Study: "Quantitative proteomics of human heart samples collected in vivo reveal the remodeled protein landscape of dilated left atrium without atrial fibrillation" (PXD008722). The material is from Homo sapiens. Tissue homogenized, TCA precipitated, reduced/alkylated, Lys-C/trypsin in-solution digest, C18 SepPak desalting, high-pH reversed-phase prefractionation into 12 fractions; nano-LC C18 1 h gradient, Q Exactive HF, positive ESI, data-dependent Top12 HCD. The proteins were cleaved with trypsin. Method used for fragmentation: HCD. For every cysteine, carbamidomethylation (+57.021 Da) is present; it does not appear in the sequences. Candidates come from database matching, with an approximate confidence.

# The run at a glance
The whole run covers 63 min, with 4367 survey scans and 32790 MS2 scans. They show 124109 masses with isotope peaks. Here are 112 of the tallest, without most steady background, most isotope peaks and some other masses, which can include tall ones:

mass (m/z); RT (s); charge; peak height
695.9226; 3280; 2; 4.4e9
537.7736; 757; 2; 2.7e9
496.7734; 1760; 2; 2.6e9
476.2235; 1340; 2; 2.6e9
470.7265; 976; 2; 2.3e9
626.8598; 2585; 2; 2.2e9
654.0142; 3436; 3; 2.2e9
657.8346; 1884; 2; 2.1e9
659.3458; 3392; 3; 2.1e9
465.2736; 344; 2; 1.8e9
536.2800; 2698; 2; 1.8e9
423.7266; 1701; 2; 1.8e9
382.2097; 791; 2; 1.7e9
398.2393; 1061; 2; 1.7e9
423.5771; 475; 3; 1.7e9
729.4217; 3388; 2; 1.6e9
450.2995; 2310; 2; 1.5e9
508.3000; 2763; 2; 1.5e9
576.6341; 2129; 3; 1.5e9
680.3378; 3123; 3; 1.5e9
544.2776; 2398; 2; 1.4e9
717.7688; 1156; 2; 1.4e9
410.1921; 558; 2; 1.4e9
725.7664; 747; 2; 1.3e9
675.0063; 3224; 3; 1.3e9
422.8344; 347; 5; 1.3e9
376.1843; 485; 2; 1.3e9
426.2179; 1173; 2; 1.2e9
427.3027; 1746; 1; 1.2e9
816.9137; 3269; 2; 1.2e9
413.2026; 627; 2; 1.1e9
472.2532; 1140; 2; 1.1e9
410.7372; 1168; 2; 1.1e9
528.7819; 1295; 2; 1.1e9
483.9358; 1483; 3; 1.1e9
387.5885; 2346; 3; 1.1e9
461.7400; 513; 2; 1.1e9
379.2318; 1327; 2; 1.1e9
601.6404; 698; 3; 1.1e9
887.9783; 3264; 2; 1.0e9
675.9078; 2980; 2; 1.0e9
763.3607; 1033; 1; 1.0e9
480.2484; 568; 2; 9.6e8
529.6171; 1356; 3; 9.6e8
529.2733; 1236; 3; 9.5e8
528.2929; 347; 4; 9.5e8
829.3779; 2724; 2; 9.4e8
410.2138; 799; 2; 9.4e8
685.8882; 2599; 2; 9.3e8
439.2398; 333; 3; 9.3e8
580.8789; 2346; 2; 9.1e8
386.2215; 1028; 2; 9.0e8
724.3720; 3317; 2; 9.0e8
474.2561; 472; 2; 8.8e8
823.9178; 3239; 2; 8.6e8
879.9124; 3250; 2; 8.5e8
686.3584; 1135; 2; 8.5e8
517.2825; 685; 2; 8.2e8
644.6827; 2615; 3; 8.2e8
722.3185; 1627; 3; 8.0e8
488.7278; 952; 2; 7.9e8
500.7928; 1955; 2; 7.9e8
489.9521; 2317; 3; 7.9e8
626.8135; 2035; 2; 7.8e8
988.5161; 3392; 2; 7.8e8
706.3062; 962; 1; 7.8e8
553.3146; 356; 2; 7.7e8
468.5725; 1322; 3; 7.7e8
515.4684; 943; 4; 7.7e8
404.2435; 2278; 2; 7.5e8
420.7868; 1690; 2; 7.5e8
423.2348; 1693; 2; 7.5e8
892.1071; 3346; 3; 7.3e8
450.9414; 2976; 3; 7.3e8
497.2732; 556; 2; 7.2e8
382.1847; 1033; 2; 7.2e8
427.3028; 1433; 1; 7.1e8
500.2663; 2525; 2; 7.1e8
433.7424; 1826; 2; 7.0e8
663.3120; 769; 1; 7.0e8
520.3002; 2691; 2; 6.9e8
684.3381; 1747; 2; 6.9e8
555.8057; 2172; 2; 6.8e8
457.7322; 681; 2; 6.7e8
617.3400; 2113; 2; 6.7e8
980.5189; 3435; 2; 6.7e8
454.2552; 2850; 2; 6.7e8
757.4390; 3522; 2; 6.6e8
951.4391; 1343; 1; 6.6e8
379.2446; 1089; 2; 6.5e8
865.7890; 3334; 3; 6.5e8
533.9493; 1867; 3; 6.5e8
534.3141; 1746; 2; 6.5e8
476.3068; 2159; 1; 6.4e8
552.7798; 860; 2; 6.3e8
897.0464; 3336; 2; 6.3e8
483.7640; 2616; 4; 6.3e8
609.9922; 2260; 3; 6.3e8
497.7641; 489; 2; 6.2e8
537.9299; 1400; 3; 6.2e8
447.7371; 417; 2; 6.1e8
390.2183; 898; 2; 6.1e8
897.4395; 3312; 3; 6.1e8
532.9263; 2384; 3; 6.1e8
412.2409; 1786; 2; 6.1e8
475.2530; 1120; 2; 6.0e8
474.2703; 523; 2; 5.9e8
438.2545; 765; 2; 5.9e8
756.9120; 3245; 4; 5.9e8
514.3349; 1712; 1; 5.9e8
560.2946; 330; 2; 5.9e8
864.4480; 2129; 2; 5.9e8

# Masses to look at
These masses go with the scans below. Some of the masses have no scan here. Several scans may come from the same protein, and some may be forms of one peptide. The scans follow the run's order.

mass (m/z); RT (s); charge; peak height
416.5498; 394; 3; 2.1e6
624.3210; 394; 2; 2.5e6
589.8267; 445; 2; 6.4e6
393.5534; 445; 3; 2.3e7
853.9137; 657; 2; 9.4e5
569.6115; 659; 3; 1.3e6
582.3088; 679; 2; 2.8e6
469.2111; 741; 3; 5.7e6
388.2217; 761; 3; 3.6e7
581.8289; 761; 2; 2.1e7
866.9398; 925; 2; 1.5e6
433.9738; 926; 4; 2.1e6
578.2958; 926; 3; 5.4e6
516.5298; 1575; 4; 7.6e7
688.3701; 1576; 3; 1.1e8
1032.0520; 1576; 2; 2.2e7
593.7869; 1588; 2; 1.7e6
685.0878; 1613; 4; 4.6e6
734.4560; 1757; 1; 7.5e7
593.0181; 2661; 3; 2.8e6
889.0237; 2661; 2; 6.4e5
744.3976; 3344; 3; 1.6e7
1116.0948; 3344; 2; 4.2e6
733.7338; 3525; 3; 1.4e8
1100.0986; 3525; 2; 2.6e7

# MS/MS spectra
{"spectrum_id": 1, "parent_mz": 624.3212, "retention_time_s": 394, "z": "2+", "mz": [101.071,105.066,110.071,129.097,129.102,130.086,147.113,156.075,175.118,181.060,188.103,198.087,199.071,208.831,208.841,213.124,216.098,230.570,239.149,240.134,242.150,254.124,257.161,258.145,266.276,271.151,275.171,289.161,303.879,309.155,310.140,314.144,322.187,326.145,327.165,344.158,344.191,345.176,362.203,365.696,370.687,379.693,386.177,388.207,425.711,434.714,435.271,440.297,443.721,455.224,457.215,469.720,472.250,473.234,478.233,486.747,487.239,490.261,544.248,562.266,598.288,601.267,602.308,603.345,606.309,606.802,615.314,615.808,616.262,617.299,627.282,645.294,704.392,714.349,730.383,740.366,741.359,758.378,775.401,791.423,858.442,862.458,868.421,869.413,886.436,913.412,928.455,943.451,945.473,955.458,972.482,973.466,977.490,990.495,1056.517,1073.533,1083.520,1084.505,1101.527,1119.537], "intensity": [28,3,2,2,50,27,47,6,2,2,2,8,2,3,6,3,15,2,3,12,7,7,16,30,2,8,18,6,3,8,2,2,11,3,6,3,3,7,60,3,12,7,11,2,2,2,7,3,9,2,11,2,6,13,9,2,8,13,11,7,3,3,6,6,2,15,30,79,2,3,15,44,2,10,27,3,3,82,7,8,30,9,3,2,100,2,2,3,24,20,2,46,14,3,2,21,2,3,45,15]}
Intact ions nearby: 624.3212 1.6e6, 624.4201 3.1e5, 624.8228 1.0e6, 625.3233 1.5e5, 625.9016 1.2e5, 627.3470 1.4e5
ID: NRDASTLQSQK (prob. 99%)
Assignments: 101.071 (immonium Q), 129.102 (y1-H2O), 130.086 (y1-NH3), 147.113 (y1), 188.103 (internal-QS-CO), 198.087 (internal-QS-H2O), 216.098 (internal-QS), 242.150 (internal-LQ), 254.124 (b2-NH3), 257.161 (y2-H2O), 258.145 (y2-NH3), 271.151 (b2), 275.171 (y2), 314.144 (b6-H2O(2+)), 326.145 (internal-QSQ-H2O), 344.158 (internal-QSQ), 344.191 (y3-H2O), 345.176 (y3-NH3), 362.203 (y3), 370.687 (b7-H2O(2+)), 379.693 (b7(2+)), 386.177 (b3), 434.714 (b8-H2O(2+)), 443.721 (b8(2+)), 457.215 (b4), 472.250 (y4-H2O), 473.234 (y4-NH3), 478.233 (b9-H2O(2+)), 487.239 (b9(2+)), 490.261 (y4), 544.248 (b5), 603.345 (y5), 615.314 (prec-H2O(2+)), 615.808 (prec-NH3(2+)), 617.299 (a6), 627.282 (b6-H2O), 645.294 (b6), 704.392 (y6), 730.383 (a7), 740.366 (b7-H2O), 758.378 (b7), 791.423 (y7), 858.442 (a8), 862.458 (y8), 868.421 (b8-H2O), 869.413 (b8-NH3), 886.436 (b8), 945.473 (a9), 955.458 (b9-H2O), 973.466 (b9), 977.490 (y9), 1073.533 (a10), 1083.520 (b10-H2O), 1084.505 (b10-NH3), 1101.527 (b10)

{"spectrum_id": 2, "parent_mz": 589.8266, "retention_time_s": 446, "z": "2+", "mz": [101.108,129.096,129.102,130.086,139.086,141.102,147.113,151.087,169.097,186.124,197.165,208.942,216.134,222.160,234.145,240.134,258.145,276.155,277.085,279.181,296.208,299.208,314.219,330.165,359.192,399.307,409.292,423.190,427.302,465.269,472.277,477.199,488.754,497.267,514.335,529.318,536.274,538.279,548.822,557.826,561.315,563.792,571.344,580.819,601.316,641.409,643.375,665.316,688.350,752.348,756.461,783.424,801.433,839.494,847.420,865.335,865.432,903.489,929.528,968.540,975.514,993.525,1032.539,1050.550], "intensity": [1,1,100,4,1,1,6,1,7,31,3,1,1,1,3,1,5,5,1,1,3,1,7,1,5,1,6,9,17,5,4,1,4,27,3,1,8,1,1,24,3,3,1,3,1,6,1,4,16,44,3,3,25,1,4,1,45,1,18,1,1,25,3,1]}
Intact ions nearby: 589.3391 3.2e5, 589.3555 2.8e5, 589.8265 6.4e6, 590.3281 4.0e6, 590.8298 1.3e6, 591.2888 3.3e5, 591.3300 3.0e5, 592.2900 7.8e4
ID: GKKLSEIM(ox)EK (prob. 99%)
Assignments: 101.108 (immonium K), 129.102 (y1-H2O), 130.086 (y1-NH3), 147.113 (y1), 169.097 (b2-NH3), 186.124 (b2), 258.145 (y2-H2O), 276.155 (y2), 277.085 (internal-M(ox)E), 296.208 (b3-H2O), 314.219 (b3), 330.165 (internal-LSE), 359.192 (y3-CH4SO), 399.307 (a4), 409.292 (b4-H2O), 423.190 (y3), 427.302 (b4), 465.269 (y8-CH4SO(2+)), 472.277 (y4-CH4SO), 477.199 (internal-SEIM(ox)), 488.754 (y8-NH3(2+)), 497.267 (y8(2+)), 514.335 (b5), 529.318 (y9-CH4SO(2+)), 536.274 (y4), 557.826 (prec-CH4SO(2+)), 561.315 (y9(2+)), 580.819 (prec-H2O(2+)), 601.316 (y5-CH4SO), 643.375 (b6), 665.316 (y5), 688.350 (y6-CH4SO), 752.348 (y6), 756.461 (b7), 801.433 (y7-CH4SO), 839.494 (b8-CH4SO), 847.420 (y7-H2O), 865.432 (y7), 903.489 (b8), 929.528 (y8-CH4SO), 968.540 (b9-CH4SO), 975.514 (y8-H2O), 993.525 (y8), 1032.539 (b9)

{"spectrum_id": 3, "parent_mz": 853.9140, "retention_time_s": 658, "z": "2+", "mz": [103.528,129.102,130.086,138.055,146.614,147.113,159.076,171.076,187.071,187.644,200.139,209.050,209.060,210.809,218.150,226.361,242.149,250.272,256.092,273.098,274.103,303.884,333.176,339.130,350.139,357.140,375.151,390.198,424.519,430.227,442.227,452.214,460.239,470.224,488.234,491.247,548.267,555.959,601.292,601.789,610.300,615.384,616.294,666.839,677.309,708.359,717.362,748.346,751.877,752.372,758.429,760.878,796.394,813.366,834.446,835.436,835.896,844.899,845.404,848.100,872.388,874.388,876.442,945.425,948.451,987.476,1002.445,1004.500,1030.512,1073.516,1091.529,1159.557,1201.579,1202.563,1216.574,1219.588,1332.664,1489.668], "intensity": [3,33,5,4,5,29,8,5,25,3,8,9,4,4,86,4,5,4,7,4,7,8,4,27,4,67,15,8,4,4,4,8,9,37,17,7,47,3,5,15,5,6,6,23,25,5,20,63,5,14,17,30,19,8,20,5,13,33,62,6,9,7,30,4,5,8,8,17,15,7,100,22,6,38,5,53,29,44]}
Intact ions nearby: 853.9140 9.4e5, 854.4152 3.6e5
ID: DASTLQSQKAEGTGDAK (prob. 99%)
Assignments: 129.102 (y1-H2O), 130.086 (y1-NH3), 147.113 (y1), 159.076 (a2), 187.071 (b2), 200.139 (y2-H2O), 218.150 (y2), 242.149 (internal-LQ), 256.092 (b3-H2O), 274.103 (b3), 333.176 (y3), 357.140 (b4-H2O), 375.151 (b4), 390.198 (y4), 430.227 (internal-STLQ), 460.239 (a5), 470.224 (b5-H2O), 488.234 (b5), 491.247 (y5), 548.267 (y6), 601.292 (y12-H2O(2+)), 601.789 (y12-NH3(2+)), 610.300 (y12(2+)), 616.294 (b6), 666.839 (y13(2+)), 677.309 (y7), 708.359 (y14-H2O(2+)), 717.362 (y14(2+)), 748.346 (y8), 751.877 (y15-H2O(2+)), 752.372 (y15-NH3(2+)), 760.878 (y15(2+)), 796.394 (y16(2+)), 813.366 (b8-H2O), 844.899 (prec-H2O(2+)), 845.404 (prec-NH3(2+)), 876.442 (y9), 987.476 (y10-NH3), 1004.500 (y10), 1030.512 (b10), 1073.516 (y11-H2O), 1091.529 (y11), 1159.557 (b11), 1201.579 (y12-H2O), 1202.563 (y12-NH3), 1216.574 (b12), 1219.588 (y12), 1332.664 (y13), 1489.668 (b15)

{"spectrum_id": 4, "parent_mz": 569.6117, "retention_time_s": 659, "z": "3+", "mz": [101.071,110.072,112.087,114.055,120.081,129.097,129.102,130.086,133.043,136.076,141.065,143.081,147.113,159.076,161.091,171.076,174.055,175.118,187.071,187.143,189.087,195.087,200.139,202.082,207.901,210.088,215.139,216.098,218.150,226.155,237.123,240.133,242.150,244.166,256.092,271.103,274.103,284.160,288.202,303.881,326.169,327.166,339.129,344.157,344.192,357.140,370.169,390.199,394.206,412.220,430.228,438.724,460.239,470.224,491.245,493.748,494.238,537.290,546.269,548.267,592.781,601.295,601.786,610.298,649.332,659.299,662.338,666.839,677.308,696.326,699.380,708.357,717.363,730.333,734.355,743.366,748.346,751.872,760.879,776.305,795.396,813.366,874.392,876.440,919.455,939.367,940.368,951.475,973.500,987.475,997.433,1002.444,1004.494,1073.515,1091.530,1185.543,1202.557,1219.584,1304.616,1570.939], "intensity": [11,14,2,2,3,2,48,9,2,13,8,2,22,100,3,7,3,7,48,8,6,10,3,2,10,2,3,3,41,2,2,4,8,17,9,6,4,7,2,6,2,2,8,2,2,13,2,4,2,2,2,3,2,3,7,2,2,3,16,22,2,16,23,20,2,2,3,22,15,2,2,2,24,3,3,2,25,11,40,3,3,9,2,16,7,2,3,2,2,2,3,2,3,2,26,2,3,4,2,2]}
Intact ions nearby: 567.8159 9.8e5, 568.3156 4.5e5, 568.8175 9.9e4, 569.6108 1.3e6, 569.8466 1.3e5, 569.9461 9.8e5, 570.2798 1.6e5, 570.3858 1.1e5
Same neutral mass as scan 3, in a different charge state and at about the same time. The peaks in common include that scan's y9, y10, y11, y12, y12(2+), y13(2+), y14(2+) and y15(2+).
ID: DASTLQSQKAEGTGDAK (prob. 99%)
Assignments: 101.071 (immonium Q), 129.102 (y1-H2O), 130.086 (y1-NH3), 147.113 (y1), 159.076 (a2), 161.091 (internal-ST-CO), 171.076 (internal-ST-H2O), 187.071 (b2), 187.143 (internal-TL-CO), 189.087 (internal-ST), 200.139 (y2-H2O), 215.139 (internal-TL), 216.098 (internal-QS), 218.150 (y2), 237.123 (y5-H2O(2+)), 242.150 (internal-LQ), 256.092 (b3-H2O), 274.103 (b3), 344.157 (internal-QSQ), 344.192 (internal-SQK), 357.140 (b4-H2O), 390.199 (y4), 430.228 (internal-STLQ), 438.724 (y9(2+)), 470.224 (b5-H2O), 491.245 (y5), 493.748 (y10-H2O(2+)), 494.238 (y10-NH3(2+)), 546.269 (y11(2+)), 548.267 (y6), 601.295 (y12-H2O(2+)), 601.786 (y12-NH3(2+)), 610.298 (y12(2+)), 659.299 (y7-H2O), 666.839 (y13(2+)), 677.308 (y7), 708.357 (y14-H2O(2+)), 717.363 (y14(2+)), 730.333 (y8-H2O), 748.346 (y8), 751.872 (y15-H2O(2+)), 760.879 (y15(2+)), 813.366 (b8-H2O), 876.440 (y9), 987.475 (y10-NH3), 1004.494 (y10), 1073.515 (y11-H2O), 1091.530 (y11), 1202.557 (y12-NH3), 1219.584 (y12)

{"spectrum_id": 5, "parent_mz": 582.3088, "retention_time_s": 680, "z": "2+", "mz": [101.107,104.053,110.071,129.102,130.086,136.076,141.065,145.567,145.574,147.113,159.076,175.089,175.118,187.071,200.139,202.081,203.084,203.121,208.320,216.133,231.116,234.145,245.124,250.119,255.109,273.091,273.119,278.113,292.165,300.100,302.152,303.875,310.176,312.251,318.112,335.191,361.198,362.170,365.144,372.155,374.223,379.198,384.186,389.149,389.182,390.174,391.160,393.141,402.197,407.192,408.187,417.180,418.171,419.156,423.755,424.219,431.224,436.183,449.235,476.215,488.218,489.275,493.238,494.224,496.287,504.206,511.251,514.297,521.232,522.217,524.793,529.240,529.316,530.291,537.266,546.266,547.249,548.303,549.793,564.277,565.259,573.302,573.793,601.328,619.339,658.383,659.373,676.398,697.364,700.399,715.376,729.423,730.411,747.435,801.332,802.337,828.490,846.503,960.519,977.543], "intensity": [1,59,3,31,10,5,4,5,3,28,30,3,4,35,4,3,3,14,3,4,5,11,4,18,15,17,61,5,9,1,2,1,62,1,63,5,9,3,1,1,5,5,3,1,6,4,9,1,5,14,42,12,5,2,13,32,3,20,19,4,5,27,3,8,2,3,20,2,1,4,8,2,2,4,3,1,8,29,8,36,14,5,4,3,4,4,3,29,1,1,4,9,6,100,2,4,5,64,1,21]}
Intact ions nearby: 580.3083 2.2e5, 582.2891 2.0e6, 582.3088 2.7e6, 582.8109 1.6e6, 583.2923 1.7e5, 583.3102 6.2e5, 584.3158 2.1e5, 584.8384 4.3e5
ID: DAMVAKVNTSK (prob. 99%)
Assignments: 101.107 (immonium K), 104.053 (immonium M), 129.102 (y1-H2O), 130.086 (y1-NH3), 147.113 (y1), 159.076 (a2), 175.089 (internal-AM-CO), 187.071 (b2), 200.139 (internal-AK), 203.084 (internal-AM), 203.121 (internal-MV-CO), 216.133 (y2-H2O), 231.116 (internal-MV), 234.145 (y2), 300.100 (b3-H2O), 302.152 (internal-AMV), 318.112 (b3), 335.191 (y3), 374.223 (y7(2+)), 389.182 (a4), 402.197 (internal-VNTS), 417.180 (b4), 423.755 (y8(2+)), 431.224 (y4-H2O), 449.235 (y4), 488.218 (b5), 489.275 (y9(2+)), 524.793 (y10(2+)), 530.291 (y5-H2O), 548.303 (y5), 573.302 (prec-H2O(2+)), 573.793 (prec-NH3(2+)), 658.383 (y6-H2O), 659.373 (y6-NH3), 676.398 (y6), 697.364 (b7-H2O), 715.376 (b7), 729.423 (y7-H2O), 730.411 (y7-NH3), 747.435 (y7), 828.490 (y8-H2O), 846.503 (y8), 960.519 (y9-NH3), 977.543 (y9)

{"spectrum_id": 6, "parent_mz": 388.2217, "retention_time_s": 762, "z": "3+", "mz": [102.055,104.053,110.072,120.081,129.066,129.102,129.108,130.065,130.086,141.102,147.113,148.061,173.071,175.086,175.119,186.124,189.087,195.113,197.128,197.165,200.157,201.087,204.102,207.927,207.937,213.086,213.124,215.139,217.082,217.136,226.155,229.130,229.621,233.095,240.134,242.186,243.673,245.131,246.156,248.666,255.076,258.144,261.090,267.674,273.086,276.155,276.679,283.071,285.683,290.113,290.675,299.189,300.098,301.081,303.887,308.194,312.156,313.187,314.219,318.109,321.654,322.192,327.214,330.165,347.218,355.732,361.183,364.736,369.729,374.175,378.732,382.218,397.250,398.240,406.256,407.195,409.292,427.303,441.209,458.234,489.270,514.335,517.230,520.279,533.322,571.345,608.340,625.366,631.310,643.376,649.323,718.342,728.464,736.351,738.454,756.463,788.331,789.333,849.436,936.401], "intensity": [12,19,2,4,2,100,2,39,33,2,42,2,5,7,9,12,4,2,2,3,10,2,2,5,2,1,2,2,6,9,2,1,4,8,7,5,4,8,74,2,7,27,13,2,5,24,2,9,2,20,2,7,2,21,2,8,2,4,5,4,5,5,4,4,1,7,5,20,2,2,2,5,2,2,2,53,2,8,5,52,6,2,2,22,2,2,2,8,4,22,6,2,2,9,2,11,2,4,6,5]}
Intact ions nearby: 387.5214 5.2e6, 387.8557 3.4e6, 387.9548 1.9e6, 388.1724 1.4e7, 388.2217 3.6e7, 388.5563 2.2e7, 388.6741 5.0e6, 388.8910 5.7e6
Against scan 2, the neutral mass is about 16.00 Da lighter. Shared peaks include scan 2's b2, b3, b4, b5, b6, b7, y1 and y2. Shifted by that mass: scan 2's y3 to 407.195, y4 to 520.279, y5 to 649.323, y6 to 736.351, y7 to 849.436.
ID: GKKLSEIMEK (prob. 99%)
Assignments: 102.055 (immonium E), 104.053 (immonium M), 129.102 (y1-H2O), 130.086 (y1-NH3), 147.113 (y1), 186.124 (b2), 204.102 (y3(2+)), 248.666 (b5-H2O(2+)), 258.144 (y2-H2O), 276.155 (y2), 312.156 (internal-LSE-H2O), 313.187 (b6-H2O(2+)), 314.219 (b3), 322.192 (b6(2+)), 330.165 (internal-LSE), 369.729 (b7-H2O(2+)), 374.175 (internal-EIM), 378.732 (b7(2+)), 382.218 (prec-H2O(3+)), 407.195 (y3), 409.292 (b4-H2O), 427.303 (b4), 489.270 (y8(2+)), 514.335 (b5), 520.279 (y4), 625.366 (b6-H2O), 631.310 (y5-H2O), 643.376 (b6), 649.323 (y5), 718.342 (y6-H2O), 728.464 (a7), 736.351 (y6), 738.454 (b7-H2O), 756.463 (b7), 849.436 (y7)

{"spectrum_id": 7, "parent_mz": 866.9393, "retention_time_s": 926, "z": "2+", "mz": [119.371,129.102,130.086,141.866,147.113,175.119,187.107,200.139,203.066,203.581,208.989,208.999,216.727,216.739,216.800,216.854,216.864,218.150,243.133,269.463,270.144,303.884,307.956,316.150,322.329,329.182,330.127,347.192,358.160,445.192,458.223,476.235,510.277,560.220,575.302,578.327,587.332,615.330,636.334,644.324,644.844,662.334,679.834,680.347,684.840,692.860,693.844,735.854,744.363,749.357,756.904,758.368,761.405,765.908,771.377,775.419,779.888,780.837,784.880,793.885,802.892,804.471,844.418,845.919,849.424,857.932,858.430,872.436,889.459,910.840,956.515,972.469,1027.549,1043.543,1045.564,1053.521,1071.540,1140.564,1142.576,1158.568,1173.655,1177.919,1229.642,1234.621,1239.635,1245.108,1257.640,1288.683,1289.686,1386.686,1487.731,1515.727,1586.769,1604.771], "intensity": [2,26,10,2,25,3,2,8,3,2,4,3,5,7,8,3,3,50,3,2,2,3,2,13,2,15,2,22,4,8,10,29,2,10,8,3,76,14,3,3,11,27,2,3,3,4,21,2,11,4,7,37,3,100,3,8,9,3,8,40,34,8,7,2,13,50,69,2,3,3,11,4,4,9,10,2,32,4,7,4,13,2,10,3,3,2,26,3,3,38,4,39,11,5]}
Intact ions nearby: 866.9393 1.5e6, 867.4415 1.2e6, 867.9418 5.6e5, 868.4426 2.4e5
ID: SDLEDKRQVSVEEAK (prob. 99%)
Assignments: 129.102 (y1-H2O), 130.086 (y1-NH3), 147.113 (y1), 187.107 (internal-VS), 200.139 (y2-H2O), 203.066 (b2), 218.150 (y2), 243.133 (internal-LE), 316.150 (b3), 329.182 (y3-H2O), 330.127 (internal-EEA), 347.192 (y3), 358.160 (internal-DLE), 445.192 (b4), 458.223 (y4-H2O), 476.235 (y4), 560.220 (b5), 575.302 (y5), 578.327 (y10-H2O(2+)), 587.332 (y10(2+)), 636.334 (y11-NH3(2+)), 644.324 (y6-H2O), 644.844 (y11(2+)), 662.334 (y6), 684.840 (b12-H2O(2+)), 693.844 (b12(2+)), 749.357 (b13-H2O(2+)), 756.904 (y13-H2O(2+)), 758.368 (b13(2+)), 761.405 (y7), 765.908 (y13(2+)), 784.880 (b14-H2O(2+)), 793.885 (b14(2+)), 844.418 (b7), 857.932 (prec-H2O(2+)), 858.430 (prec-NH3(2+)), 872.436 (y8-NH3), 889.459 (y8), 972.469 (b8), 1027.549 (y9-H2O), 1043.543 (a9), 1045.564 (y9), 1053.521 (b9-H2O), 1071.540 (b9), 1140.564 (b10-H2O), 1158.568 (b10), 1173.655 (y10), 1229.642 (a11), 1239.635 (b11-H2O), 1257.640 (b11), 1288.683 (y11), 1289.686 (y11 M+1), 1386.686 (b12), 1487.731 (a13), 1515.727 (b13), 1586.769 (b14)

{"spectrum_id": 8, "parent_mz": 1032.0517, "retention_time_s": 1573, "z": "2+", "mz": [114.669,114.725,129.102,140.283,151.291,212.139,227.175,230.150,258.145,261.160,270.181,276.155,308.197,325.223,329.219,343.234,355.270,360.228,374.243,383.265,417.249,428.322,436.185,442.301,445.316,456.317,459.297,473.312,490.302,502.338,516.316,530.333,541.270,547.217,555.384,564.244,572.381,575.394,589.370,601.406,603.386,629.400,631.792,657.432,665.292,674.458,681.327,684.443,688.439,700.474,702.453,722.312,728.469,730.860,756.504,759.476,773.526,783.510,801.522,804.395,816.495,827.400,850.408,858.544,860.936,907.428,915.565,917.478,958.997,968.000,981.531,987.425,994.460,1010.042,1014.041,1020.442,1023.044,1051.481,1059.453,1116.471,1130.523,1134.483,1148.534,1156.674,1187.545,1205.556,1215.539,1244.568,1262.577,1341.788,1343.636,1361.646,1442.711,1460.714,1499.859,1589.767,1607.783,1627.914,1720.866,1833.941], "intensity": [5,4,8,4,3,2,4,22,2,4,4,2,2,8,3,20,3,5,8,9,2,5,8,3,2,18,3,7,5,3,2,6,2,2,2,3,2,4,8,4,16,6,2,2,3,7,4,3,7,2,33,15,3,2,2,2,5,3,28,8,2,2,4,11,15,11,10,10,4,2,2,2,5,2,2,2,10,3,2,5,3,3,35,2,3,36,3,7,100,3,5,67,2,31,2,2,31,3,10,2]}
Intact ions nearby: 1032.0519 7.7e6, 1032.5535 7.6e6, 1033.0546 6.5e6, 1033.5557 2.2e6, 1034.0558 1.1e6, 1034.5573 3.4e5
ID: TKIIFVVGGPGSGKGTQCEK (prob. 99%)
Assignments: 129.102 (y1-H2O), 212.139 (b2-H2O), 227.175 (internal-II), 230.150 (b2), 258.145 (y2-H2O), 261.160 (internal-IF), 276.155 (y2), 325.223 (b3-H2O), 343.234 (b3), 355.270 (internal-KII), 360.228 (internal-IFV), 374.243 (internal-IIF), 428.322 (a4), 436.185 (y3), 456.317 (b4), 459.297 (internal-IFVV), 473.312 (internal-IIFV), 502.338 (internal-KIIF), 547.217 (y4-NH3), 564.244 (y4), 575.394 (a5), 603.386 (b5), 631.792 (y13(2+)), 665.292 (y5), 674.458 (a6), 681.327 (y14(2+)), 684.443 (b6-H2O), 702.453 (b6), 722.312 (y6), 730.860 (y15(2+)), 773.526 (a7), 783.510 (b7-H2O), 801.522 (b7), 804.395 (y16(2+)), 850.408 (y7), 858.544 (b8), 860.936 (y17(2+)), 907.428 (y8), 915.565 (b9), 917.478 (y18(2+)), 958.997 (b19(2+)), 981.531 (y19(2+)), 994.460 (y9), 1023.044 (prec-H2O(2+)), 1051.481 (y10), 1130.523 (y11-H2O), 1148.534 (y11), 1156.674 (b12), 1187.545 (y12-H2O), 1205.556 (y12), 1244.568 (y13-H2O), 1262.577 (y13), 1341.788 (b14), 1343.636 (y14-H2O), 1361.646 (y14), 1442.711 (y15-H2O), 1460.714 (y15), 1499.859 (b16), 1589.767 (y16-H2O), 1607.783 (y16), 1627.914 (b17), 1720.866 (y17), 1833.941 (y18)

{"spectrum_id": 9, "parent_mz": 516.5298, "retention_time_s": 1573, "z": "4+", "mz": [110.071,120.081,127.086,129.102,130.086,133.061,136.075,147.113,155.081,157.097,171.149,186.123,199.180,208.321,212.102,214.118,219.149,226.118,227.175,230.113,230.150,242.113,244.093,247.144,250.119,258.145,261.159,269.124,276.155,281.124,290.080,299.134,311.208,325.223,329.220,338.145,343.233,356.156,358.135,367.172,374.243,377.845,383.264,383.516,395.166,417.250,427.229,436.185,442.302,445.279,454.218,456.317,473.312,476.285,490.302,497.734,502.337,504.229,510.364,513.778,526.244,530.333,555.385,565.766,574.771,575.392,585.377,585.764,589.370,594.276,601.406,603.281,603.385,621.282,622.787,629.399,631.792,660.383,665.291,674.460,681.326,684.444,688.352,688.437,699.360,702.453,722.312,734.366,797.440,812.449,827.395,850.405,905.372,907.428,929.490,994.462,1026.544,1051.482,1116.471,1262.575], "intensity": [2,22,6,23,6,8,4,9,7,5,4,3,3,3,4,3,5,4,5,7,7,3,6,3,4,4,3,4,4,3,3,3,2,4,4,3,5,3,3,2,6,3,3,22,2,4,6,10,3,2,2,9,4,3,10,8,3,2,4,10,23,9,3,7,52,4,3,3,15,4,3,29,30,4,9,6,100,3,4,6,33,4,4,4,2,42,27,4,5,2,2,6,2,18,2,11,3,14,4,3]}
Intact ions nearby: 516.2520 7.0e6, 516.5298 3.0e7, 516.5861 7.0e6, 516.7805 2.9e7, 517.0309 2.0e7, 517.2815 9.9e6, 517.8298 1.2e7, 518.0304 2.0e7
The same neutral mass as scan 8, at another charge and at about the same time. The peaks in common include scan 8's y6, y7, y8, y9, y10, y13, y13(2+) and y14(2+).
ID: TKIIFVVGGPGSGKGTQCEK (prob. 99%)
Assignments: 120.081 (immonium F), 127.086 (internal-GP-CO), 129.102 (y1-H2O), 130.086 (y1-NH3), 147.113 (y1), 155.081 (internal-GP), 157.097 (internal-VG), 186.123 (internal-GK), 199.180 (internal-II-CO), 212.102 (internal-GGP), 214.118 (internal-VGG), 219.149 (internal-FV-CO), 227.175 (internal-II), 230.113 (internal-TQ), 230.150 (b2), 242.113 (internal-PGS), 247.144 (internal-FV), 258.145 (y2-H2O), 261.159 (internal-IF), 269.124 (internal-GGPG), 276.155 (y2), 290.080 (internal-CE), 299.134 (internal-GPGS), 325.223 (b3-H2O), 343.233 (b3), 374.243 (internal-IIF), 383.516 (y11(3+)), 427.229 (internal-PGSGK), 436.185 (y3), 454.218 (y8(2+)), 456.317 (b4), 473.312 (internal-IIFV), 497.734 (y9(2+)), 502.337 (internal-KIIF), 526.244 (y10(2+)), 565.766 (y11-H2O(2+)), 574.771 (y11(2+)), 575.392 (a5), 585.377 (b5-H2O), 594.276 (y12-H2O(2+)), 603.281 (y12(2+)), 603.385 (b5), 622.787 (y13-H2O(2+)), 631.792 (y13(2+)), 665.291 (y5), 674.460 (a6), 681.326 (y14(2+)), 684.444 (b6-H2O), 702.453 (b6), 722.312 (y6), 850.405 (y7), 907.428 (y8), 994.462 (y9), 1051.482 (y10), 1262.575 (y13)

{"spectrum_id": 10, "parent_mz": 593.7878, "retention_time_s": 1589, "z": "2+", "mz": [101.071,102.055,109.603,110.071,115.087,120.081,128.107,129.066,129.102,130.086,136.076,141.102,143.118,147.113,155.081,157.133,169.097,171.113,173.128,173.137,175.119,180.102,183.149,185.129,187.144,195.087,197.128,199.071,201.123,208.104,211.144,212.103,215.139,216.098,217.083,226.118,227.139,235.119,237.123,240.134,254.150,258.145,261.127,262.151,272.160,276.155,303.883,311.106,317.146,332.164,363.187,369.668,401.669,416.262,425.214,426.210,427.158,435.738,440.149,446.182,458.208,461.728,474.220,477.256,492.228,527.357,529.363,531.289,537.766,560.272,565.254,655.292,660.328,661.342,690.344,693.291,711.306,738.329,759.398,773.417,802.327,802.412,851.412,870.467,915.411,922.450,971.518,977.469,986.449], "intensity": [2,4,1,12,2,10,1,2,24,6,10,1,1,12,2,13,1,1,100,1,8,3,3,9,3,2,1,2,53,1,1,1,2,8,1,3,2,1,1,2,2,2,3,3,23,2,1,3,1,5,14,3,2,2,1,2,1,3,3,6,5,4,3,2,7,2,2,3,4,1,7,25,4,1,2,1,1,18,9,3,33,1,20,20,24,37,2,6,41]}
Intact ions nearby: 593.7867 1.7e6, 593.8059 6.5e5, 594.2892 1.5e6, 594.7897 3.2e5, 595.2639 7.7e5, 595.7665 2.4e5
ID: SLALM(ox)YESEK (prob. 99%)
Assignments: 102.055 (immonium E), 129.102 (y1-H2O), 130.086 (y1-NH3), 136.076 (immonium Y), 147.113 (y1), 157.133 (internal-LA-CO), 173.128 (a2), 185.129 (internal-LA), 199.071 (internal-ES-H2O), 201.123 (b2), 217.083 (internal-ES), 254.150 (b3-H2O), 258.145 (y2-H2O), 261.127 (internal-LM(ox)), 272.160 (b3), 276.155 (y2), 311.106 (internal-M(ox)Y), 332.164 (internal-ALM(ox)), 363.187 (y3), 369.668 (y6-CH4SO(2+)), 401.669 (y6(2+)), 426.210 (y7-CH4SO(2+)), 440.149 (internal-M(ox)YE), 458.208 (y7(2+)), 474.220 (y4-H2O), 492.228 (y4), 655.292 (y5), 738.329 (y6-CH4SO), 802.327 (y6), 851.412 (y7-CH4SO), 915.411 (y7), 922.450 (y8-CH4SO), 986.449 (y8)

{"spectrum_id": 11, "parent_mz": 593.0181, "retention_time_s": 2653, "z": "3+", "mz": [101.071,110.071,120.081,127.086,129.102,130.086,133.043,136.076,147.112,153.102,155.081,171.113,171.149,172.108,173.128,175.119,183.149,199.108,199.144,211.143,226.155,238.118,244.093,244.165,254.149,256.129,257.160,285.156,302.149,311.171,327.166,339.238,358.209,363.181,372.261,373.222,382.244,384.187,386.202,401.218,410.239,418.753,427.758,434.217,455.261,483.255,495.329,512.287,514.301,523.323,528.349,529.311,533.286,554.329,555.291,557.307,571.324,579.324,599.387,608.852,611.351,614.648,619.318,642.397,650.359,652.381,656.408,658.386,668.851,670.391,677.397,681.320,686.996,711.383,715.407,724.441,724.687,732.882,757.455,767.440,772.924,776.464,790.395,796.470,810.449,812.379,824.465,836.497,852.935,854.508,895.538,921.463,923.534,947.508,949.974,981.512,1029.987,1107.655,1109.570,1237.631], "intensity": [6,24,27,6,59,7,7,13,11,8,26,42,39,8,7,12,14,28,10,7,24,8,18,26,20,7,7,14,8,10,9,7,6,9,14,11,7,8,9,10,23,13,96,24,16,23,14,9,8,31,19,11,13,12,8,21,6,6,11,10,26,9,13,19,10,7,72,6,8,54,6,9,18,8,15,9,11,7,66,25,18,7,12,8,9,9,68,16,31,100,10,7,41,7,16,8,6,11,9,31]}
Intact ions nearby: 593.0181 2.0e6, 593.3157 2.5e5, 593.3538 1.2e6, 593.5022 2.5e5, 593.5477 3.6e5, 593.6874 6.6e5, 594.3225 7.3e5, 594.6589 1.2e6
ID: FPGVGVLPGVPTGAGVKPK (prob. 99%)
Assignments: 120.081 (immonium F), 127.086 (internal-PG-CO), 129.102 (y1-H2O), 130.086 (y1-NH3), 147.112 (y1), 155.081 (internal-PG), 171.113 (internal-PT-CO), 183.149 (internal-LP-CO), 199.108 (internal-PT), 211.143 (internal-LP), 226.155 (y2-H2O), 238.118 (internal-PTG-H2O), 244.165 (y2), 254.149 (internal-PGV), 256.129 (internal-PTG), 285.156 (internal-GAGV), 302.149 (b3), 311.171 (internal-PGVG), 327.166 (internal-PTGA), 372.261 (y3), 373.222 (a4), 382.244 (internal-GVKP), 384.187 (internal-PTGAG), 401.218 (b4), 410.239 (internal-PGVGV), 418.753 (y9-H2O(2+)), 427.758 (y9(2+)), 483.255 (internal-PTGAGV), 523.323 (internal-PGVGVL), 528.349 (y5), 529.311 (a6), 554.329 (y12(2+)), 557.307 (b6), 599.387 (y6), 642.397 (a7), 652.381 (b7-H2O), 656.408 (y7), 670.391 (b7), 757.455 (y8), 767.440 (b8), 796.470 (a9), 824.465 (b9), 836.497 (y9-H2O), 854.508 (y9), 895.538 (a10), 923.534 (b10), 1107.655 (y12)

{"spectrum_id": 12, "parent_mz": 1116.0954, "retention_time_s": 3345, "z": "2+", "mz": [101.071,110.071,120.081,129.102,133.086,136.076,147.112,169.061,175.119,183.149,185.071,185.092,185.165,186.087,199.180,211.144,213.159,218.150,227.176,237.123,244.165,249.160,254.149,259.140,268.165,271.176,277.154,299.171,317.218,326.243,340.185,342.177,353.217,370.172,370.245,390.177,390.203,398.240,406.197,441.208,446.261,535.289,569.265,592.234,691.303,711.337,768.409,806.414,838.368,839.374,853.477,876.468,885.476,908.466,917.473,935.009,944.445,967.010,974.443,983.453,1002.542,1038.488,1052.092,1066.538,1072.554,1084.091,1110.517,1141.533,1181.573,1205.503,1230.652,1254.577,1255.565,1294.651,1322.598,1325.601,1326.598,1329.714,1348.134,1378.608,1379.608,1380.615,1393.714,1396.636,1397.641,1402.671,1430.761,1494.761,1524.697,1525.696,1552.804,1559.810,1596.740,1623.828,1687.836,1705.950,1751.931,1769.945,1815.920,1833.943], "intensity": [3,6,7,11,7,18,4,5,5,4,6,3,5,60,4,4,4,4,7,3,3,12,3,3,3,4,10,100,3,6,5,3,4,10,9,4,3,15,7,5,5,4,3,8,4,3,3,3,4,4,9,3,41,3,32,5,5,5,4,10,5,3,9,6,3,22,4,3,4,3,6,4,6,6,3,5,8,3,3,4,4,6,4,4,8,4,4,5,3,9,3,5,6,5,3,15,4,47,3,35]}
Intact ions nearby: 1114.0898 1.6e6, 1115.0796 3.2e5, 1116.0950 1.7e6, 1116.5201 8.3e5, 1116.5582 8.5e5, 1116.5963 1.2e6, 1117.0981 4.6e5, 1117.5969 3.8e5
ID: GQLVPLETVLDM(ox)LRDAM(ox)VAK (prob. 99%)
Assignments: 101.071 (immonium Q), 129.102 (y1-H2O), 147.112 (y1), 169.061 (b2-NH3), 186.087 (b2), 218.150 (y2), 271.176 (a3), 299.171 (b3), 317.218 (y3), 340.185 (internal-PLE), 370.245 (a4), 398.240 (b4), 535.289 (y5), 806.414 (y7), 885.476 (y16-CH4SO(2+)), 908.466 (y16-H2O(2+)), 917.473 (y16(2+)), 935.009 (y17-CH4SO(2+)), 967.010 (y17(2+)), 1002.542 (y9-CH4SO), 1066.538 (y9), 1084.091 (prec-CH4SO(2+)), 1181.573 (y10), 1230.652 (y11-CH4SO), 1294.651 (y11), 1329.714 (y12-CH4SO), 1393.714 (y12), 1430.761 (y13-CH4SO), 1494.761 (y13), 1559.810 (y14-CH4SO), 1769.945 (y16-CH4SO), 1815.920 (y16-H2O), 1833.943 (y16)

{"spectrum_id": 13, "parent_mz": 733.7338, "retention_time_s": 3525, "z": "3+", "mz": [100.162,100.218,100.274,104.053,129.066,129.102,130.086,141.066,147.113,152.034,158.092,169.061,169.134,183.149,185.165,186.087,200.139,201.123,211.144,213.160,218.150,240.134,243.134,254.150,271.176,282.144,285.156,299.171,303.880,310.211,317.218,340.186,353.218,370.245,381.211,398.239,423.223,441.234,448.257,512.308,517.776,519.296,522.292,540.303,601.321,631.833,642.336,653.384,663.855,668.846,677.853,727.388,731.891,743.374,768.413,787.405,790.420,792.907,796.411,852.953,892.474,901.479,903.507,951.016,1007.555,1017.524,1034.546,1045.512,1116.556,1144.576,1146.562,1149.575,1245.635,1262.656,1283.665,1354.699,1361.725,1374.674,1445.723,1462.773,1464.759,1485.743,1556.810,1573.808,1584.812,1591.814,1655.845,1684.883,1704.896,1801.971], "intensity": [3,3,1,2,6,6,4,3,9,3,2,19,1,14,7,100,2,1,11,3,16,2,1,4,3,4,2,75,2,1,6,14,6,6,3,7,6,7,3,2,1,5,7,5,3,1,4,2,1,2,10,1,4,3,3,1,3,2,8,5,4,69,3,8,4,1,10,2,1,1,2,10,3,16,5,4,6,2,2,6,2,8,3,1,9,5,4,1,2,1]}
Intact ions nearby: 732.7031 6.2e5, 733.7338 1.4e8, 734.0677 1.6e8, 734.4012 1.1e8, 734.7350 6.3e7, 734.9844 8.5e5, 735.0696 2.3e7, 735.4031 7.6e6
Compared with scan 12, the neutral mass is about 32.00 Da lighter. Recurring here: that scan's b2, b3, b4, y1, y2 and y3. Moved by the same mass: that scan's y9 to 1034.546, y10 to 1149.575, y11 to 1262.656, y12 to 1361.725, y13 to 1462.773.
ID: GQLVPLETVLDMLRDAMVAK (prob. 99%)
Assignments: 104.053 (immonium M), 129.102 (y1-H2O), 130.086 (y1-NH3), 147.113 (y1), 158.092 (a2), 169.061 (b2-NH3), 183.149 (internal-PL-CO), 185.165 (internal-LV-CO), 186.087 (b2), 200.139 (y2-H2O), 201.123 (y2-NH3), 211.144 (internal-PL), 213.160 (internal-LV), 218.150 (y2), 243.134 (internal-LE), 271.176 (a3), 282.144 (b3-NH3), 299.171 (b3), 310.211 (internal-LVP), 317.218 (y3), 340.186 (internal-PLE), 370.245 (a4), 381.211 (b4-NH3), 398.239 (b4), 441.234 (internal-PLET), 448.257 (y4), 517.776 (y9(2+)), 519.296 (y5), 540.303 (internal-PLETV), 631.833 (y11(2+)), 653.384 (internal-PLETVL), 731.891 (y13(2+)), 787.405 (y14-H2O(2+)), 790.420 (y7), 796.411 (y14(2+)), 852.953 (y15(2+)), 892.474 (y16-H2O(2+)), 901.479 (y16(2+)), 903.507 (y8), 951.016 (y17(2+)), 1007.555 (y18(2+)), 1017.524 (y9-NH3), 1034.546 (y9), 1149.575 (y10), 1245.635 (y11-NH3), 1262.656 (y11), 1361.725 (y12), 1462.773 (y13), 1573.808 (y14-H2O), 1591.814 (y14), 1704.896 (y15)

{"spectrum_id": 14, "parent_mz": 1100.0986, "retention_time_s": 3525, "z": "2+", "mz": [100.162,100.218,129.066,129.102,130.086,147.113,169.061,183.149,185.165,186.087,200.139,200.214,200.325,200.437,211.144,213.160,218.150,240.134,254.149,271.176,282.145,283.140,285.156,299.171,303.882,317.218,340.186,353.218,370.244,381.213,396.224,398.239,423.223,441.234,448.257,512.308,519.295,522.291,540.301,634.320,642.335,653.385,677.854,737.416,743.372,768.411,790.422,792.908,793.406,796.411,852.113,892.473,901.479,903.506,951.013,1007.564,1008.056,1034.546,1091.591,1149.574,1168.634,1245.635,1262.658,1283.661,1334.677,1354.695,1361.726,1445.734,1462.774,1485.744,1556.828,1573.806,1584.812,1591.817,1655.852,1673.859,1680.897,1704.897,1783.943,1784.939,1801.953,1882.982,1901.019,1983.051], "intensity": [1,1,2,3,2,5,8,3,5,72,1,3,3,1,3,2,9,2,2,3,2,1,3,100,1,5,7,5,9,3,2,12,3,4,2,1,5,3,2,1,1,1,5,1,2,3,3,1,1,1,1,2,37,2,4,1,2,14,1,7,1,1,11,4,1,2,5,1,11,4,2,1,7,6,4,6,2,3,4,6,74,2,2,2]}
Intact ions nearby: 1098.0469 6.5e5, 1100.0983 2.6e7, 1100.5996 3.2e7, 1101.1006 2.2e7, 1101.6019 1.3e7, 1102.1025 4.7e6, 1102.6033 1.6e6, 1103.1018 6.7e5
The same neutral mass as scan 13, in a different charge state and at about the same time. The peaks in common include that scan's y12, y13, y14, y14(2+), y15, y16(2+), y17(2+) and y18(2+).
ID: GQLVPLETVLDMLRDAMVAK (prob. 99%)
Assignments: 129.102 (y1-H2O), 130.086 (y1-NH3), 147.113 (y1), 169.061 (b2-NH3), 183.149 (internal-PL-CO), 185.165 (internal-LV-CO), 186.087 (b2), 200.139 (y2-H2O), 211.144 (internal-PL), 213.160 (internal-LV), 218.150 (y2), 271.176 (a3), 282.145 (b3-NH3), 299.171 (b3), 317.218 (y3), 340.186 (internal-PLE), 370.244 (a4), 381.213 (b4-NH3), 398.239 (b4), 441.234 (internal-PLET), 448.257 (y4), 519.295 (y5), 540.301 (internal-PLETV), 634.320 (y6), 653.385 (internal-PLETVL), 737.416 (b7), 790.422 (y7), 796.411 (y14(2+)), 892.473 (y16-H2O(2+)), 901.479 (y16(2+)), 903.506 (y8), 951.013 (y17(2+)), 1007.564 (y18(2+)), 1034.546 (y9), 1091.591 (prec-NH3(2+)), 1149.574 (y10), 1245.635 (y11-NH3), 1262.658 (y11), 1361.726 (y12), 1445.734 (y13-NH3), 1462.774 (y13), 1573.806 (y14-H2O), 1591.817 (y14), 1680.897 (b15), 1704.897 (y15), 1783.943 (y16-H2O), 1784.939 (y16-NH3), 1801.953 (y16), 1882.982 (b17), 1901.019 (y17)

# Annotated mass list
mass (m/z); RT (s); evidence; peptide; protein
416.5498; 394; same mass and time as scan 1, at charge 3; NRDASTLQSQK; HMGN4
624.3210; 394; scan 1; NRDASTLQSQK; HMGN4
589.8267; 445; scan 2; GKKLSEIM(ox)EK; AK1
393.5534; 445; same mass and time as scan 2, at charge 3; GKKLSEIM(ox)EK; AK1
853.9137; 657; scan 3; DASTLQSQKAEGTGDAK; HMGN4
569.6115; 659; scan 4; DASTLQSQKAEGTGDAK; HMGN4
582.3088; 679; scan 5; DAMVAKVNTSK; AK1
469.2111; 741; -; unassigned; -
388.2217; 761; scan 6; GKKLSEIMEK; AK1
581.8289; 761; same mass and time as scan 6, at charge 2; GKKLSEIMEK; AK1
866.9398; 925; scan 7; SDLEDKRQVSVEEAK; RALA
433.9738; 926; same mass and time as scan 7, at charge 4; SDLEDKRQVSVEEAK; RALA
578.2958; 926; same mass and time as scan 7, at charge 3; SDLEDKRQVSVEEAK; RALA
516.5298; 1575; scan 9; TKIIFVVGGPGSGKGTQCEK; AK1
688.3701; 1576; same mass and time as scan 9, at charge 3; TKIIFVVGGPGSGKGTQCEK; AK1
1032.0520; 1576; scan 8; TKIIFVVGGPGSGKGTQCEK; AK1
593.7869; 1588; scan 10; SLALM(ox)YESEK; SNAP29
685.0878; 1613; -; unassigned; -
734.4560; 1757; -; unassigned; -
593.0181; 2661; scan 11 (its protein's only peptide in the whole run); FPGVGVLPGVPTGAGVKPK; ELN (rests on one peptide)
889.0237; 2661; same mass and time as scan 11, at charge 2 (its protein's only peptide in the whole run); FPGVGVLPGVPTGAGVKPK; ELN (rests on one peptide)
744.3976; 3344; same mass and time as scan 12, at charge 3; GQLVPLETVLDM(ox)LRDAM(ox)VAK; AK1
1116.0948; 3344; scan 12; GQLVPLETVLDM(ox)LRDAM(ox)VAK; AK1
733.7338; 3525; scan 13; GQLVPLETVLDMLRDAMVAK; AK1
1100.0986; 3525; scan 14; GQLVPLETVLDMLRDAMVAK; AK1

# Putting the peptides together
- Scans 1, 3 and 4: 2 peptides of High mobility group nucleosome-binding domain-containing protein 4 (HMGN4, O00479). These scans cover residues 72-90 of its 90 residues.
- Scans 2, 5, 6, 8, 9, 12, 13 and 14: 4 peptides of Adenylate kinase isoenzyme 1 (AK1, P00568). These scans cover residues 8-27 and 54-88 of its 194 residues.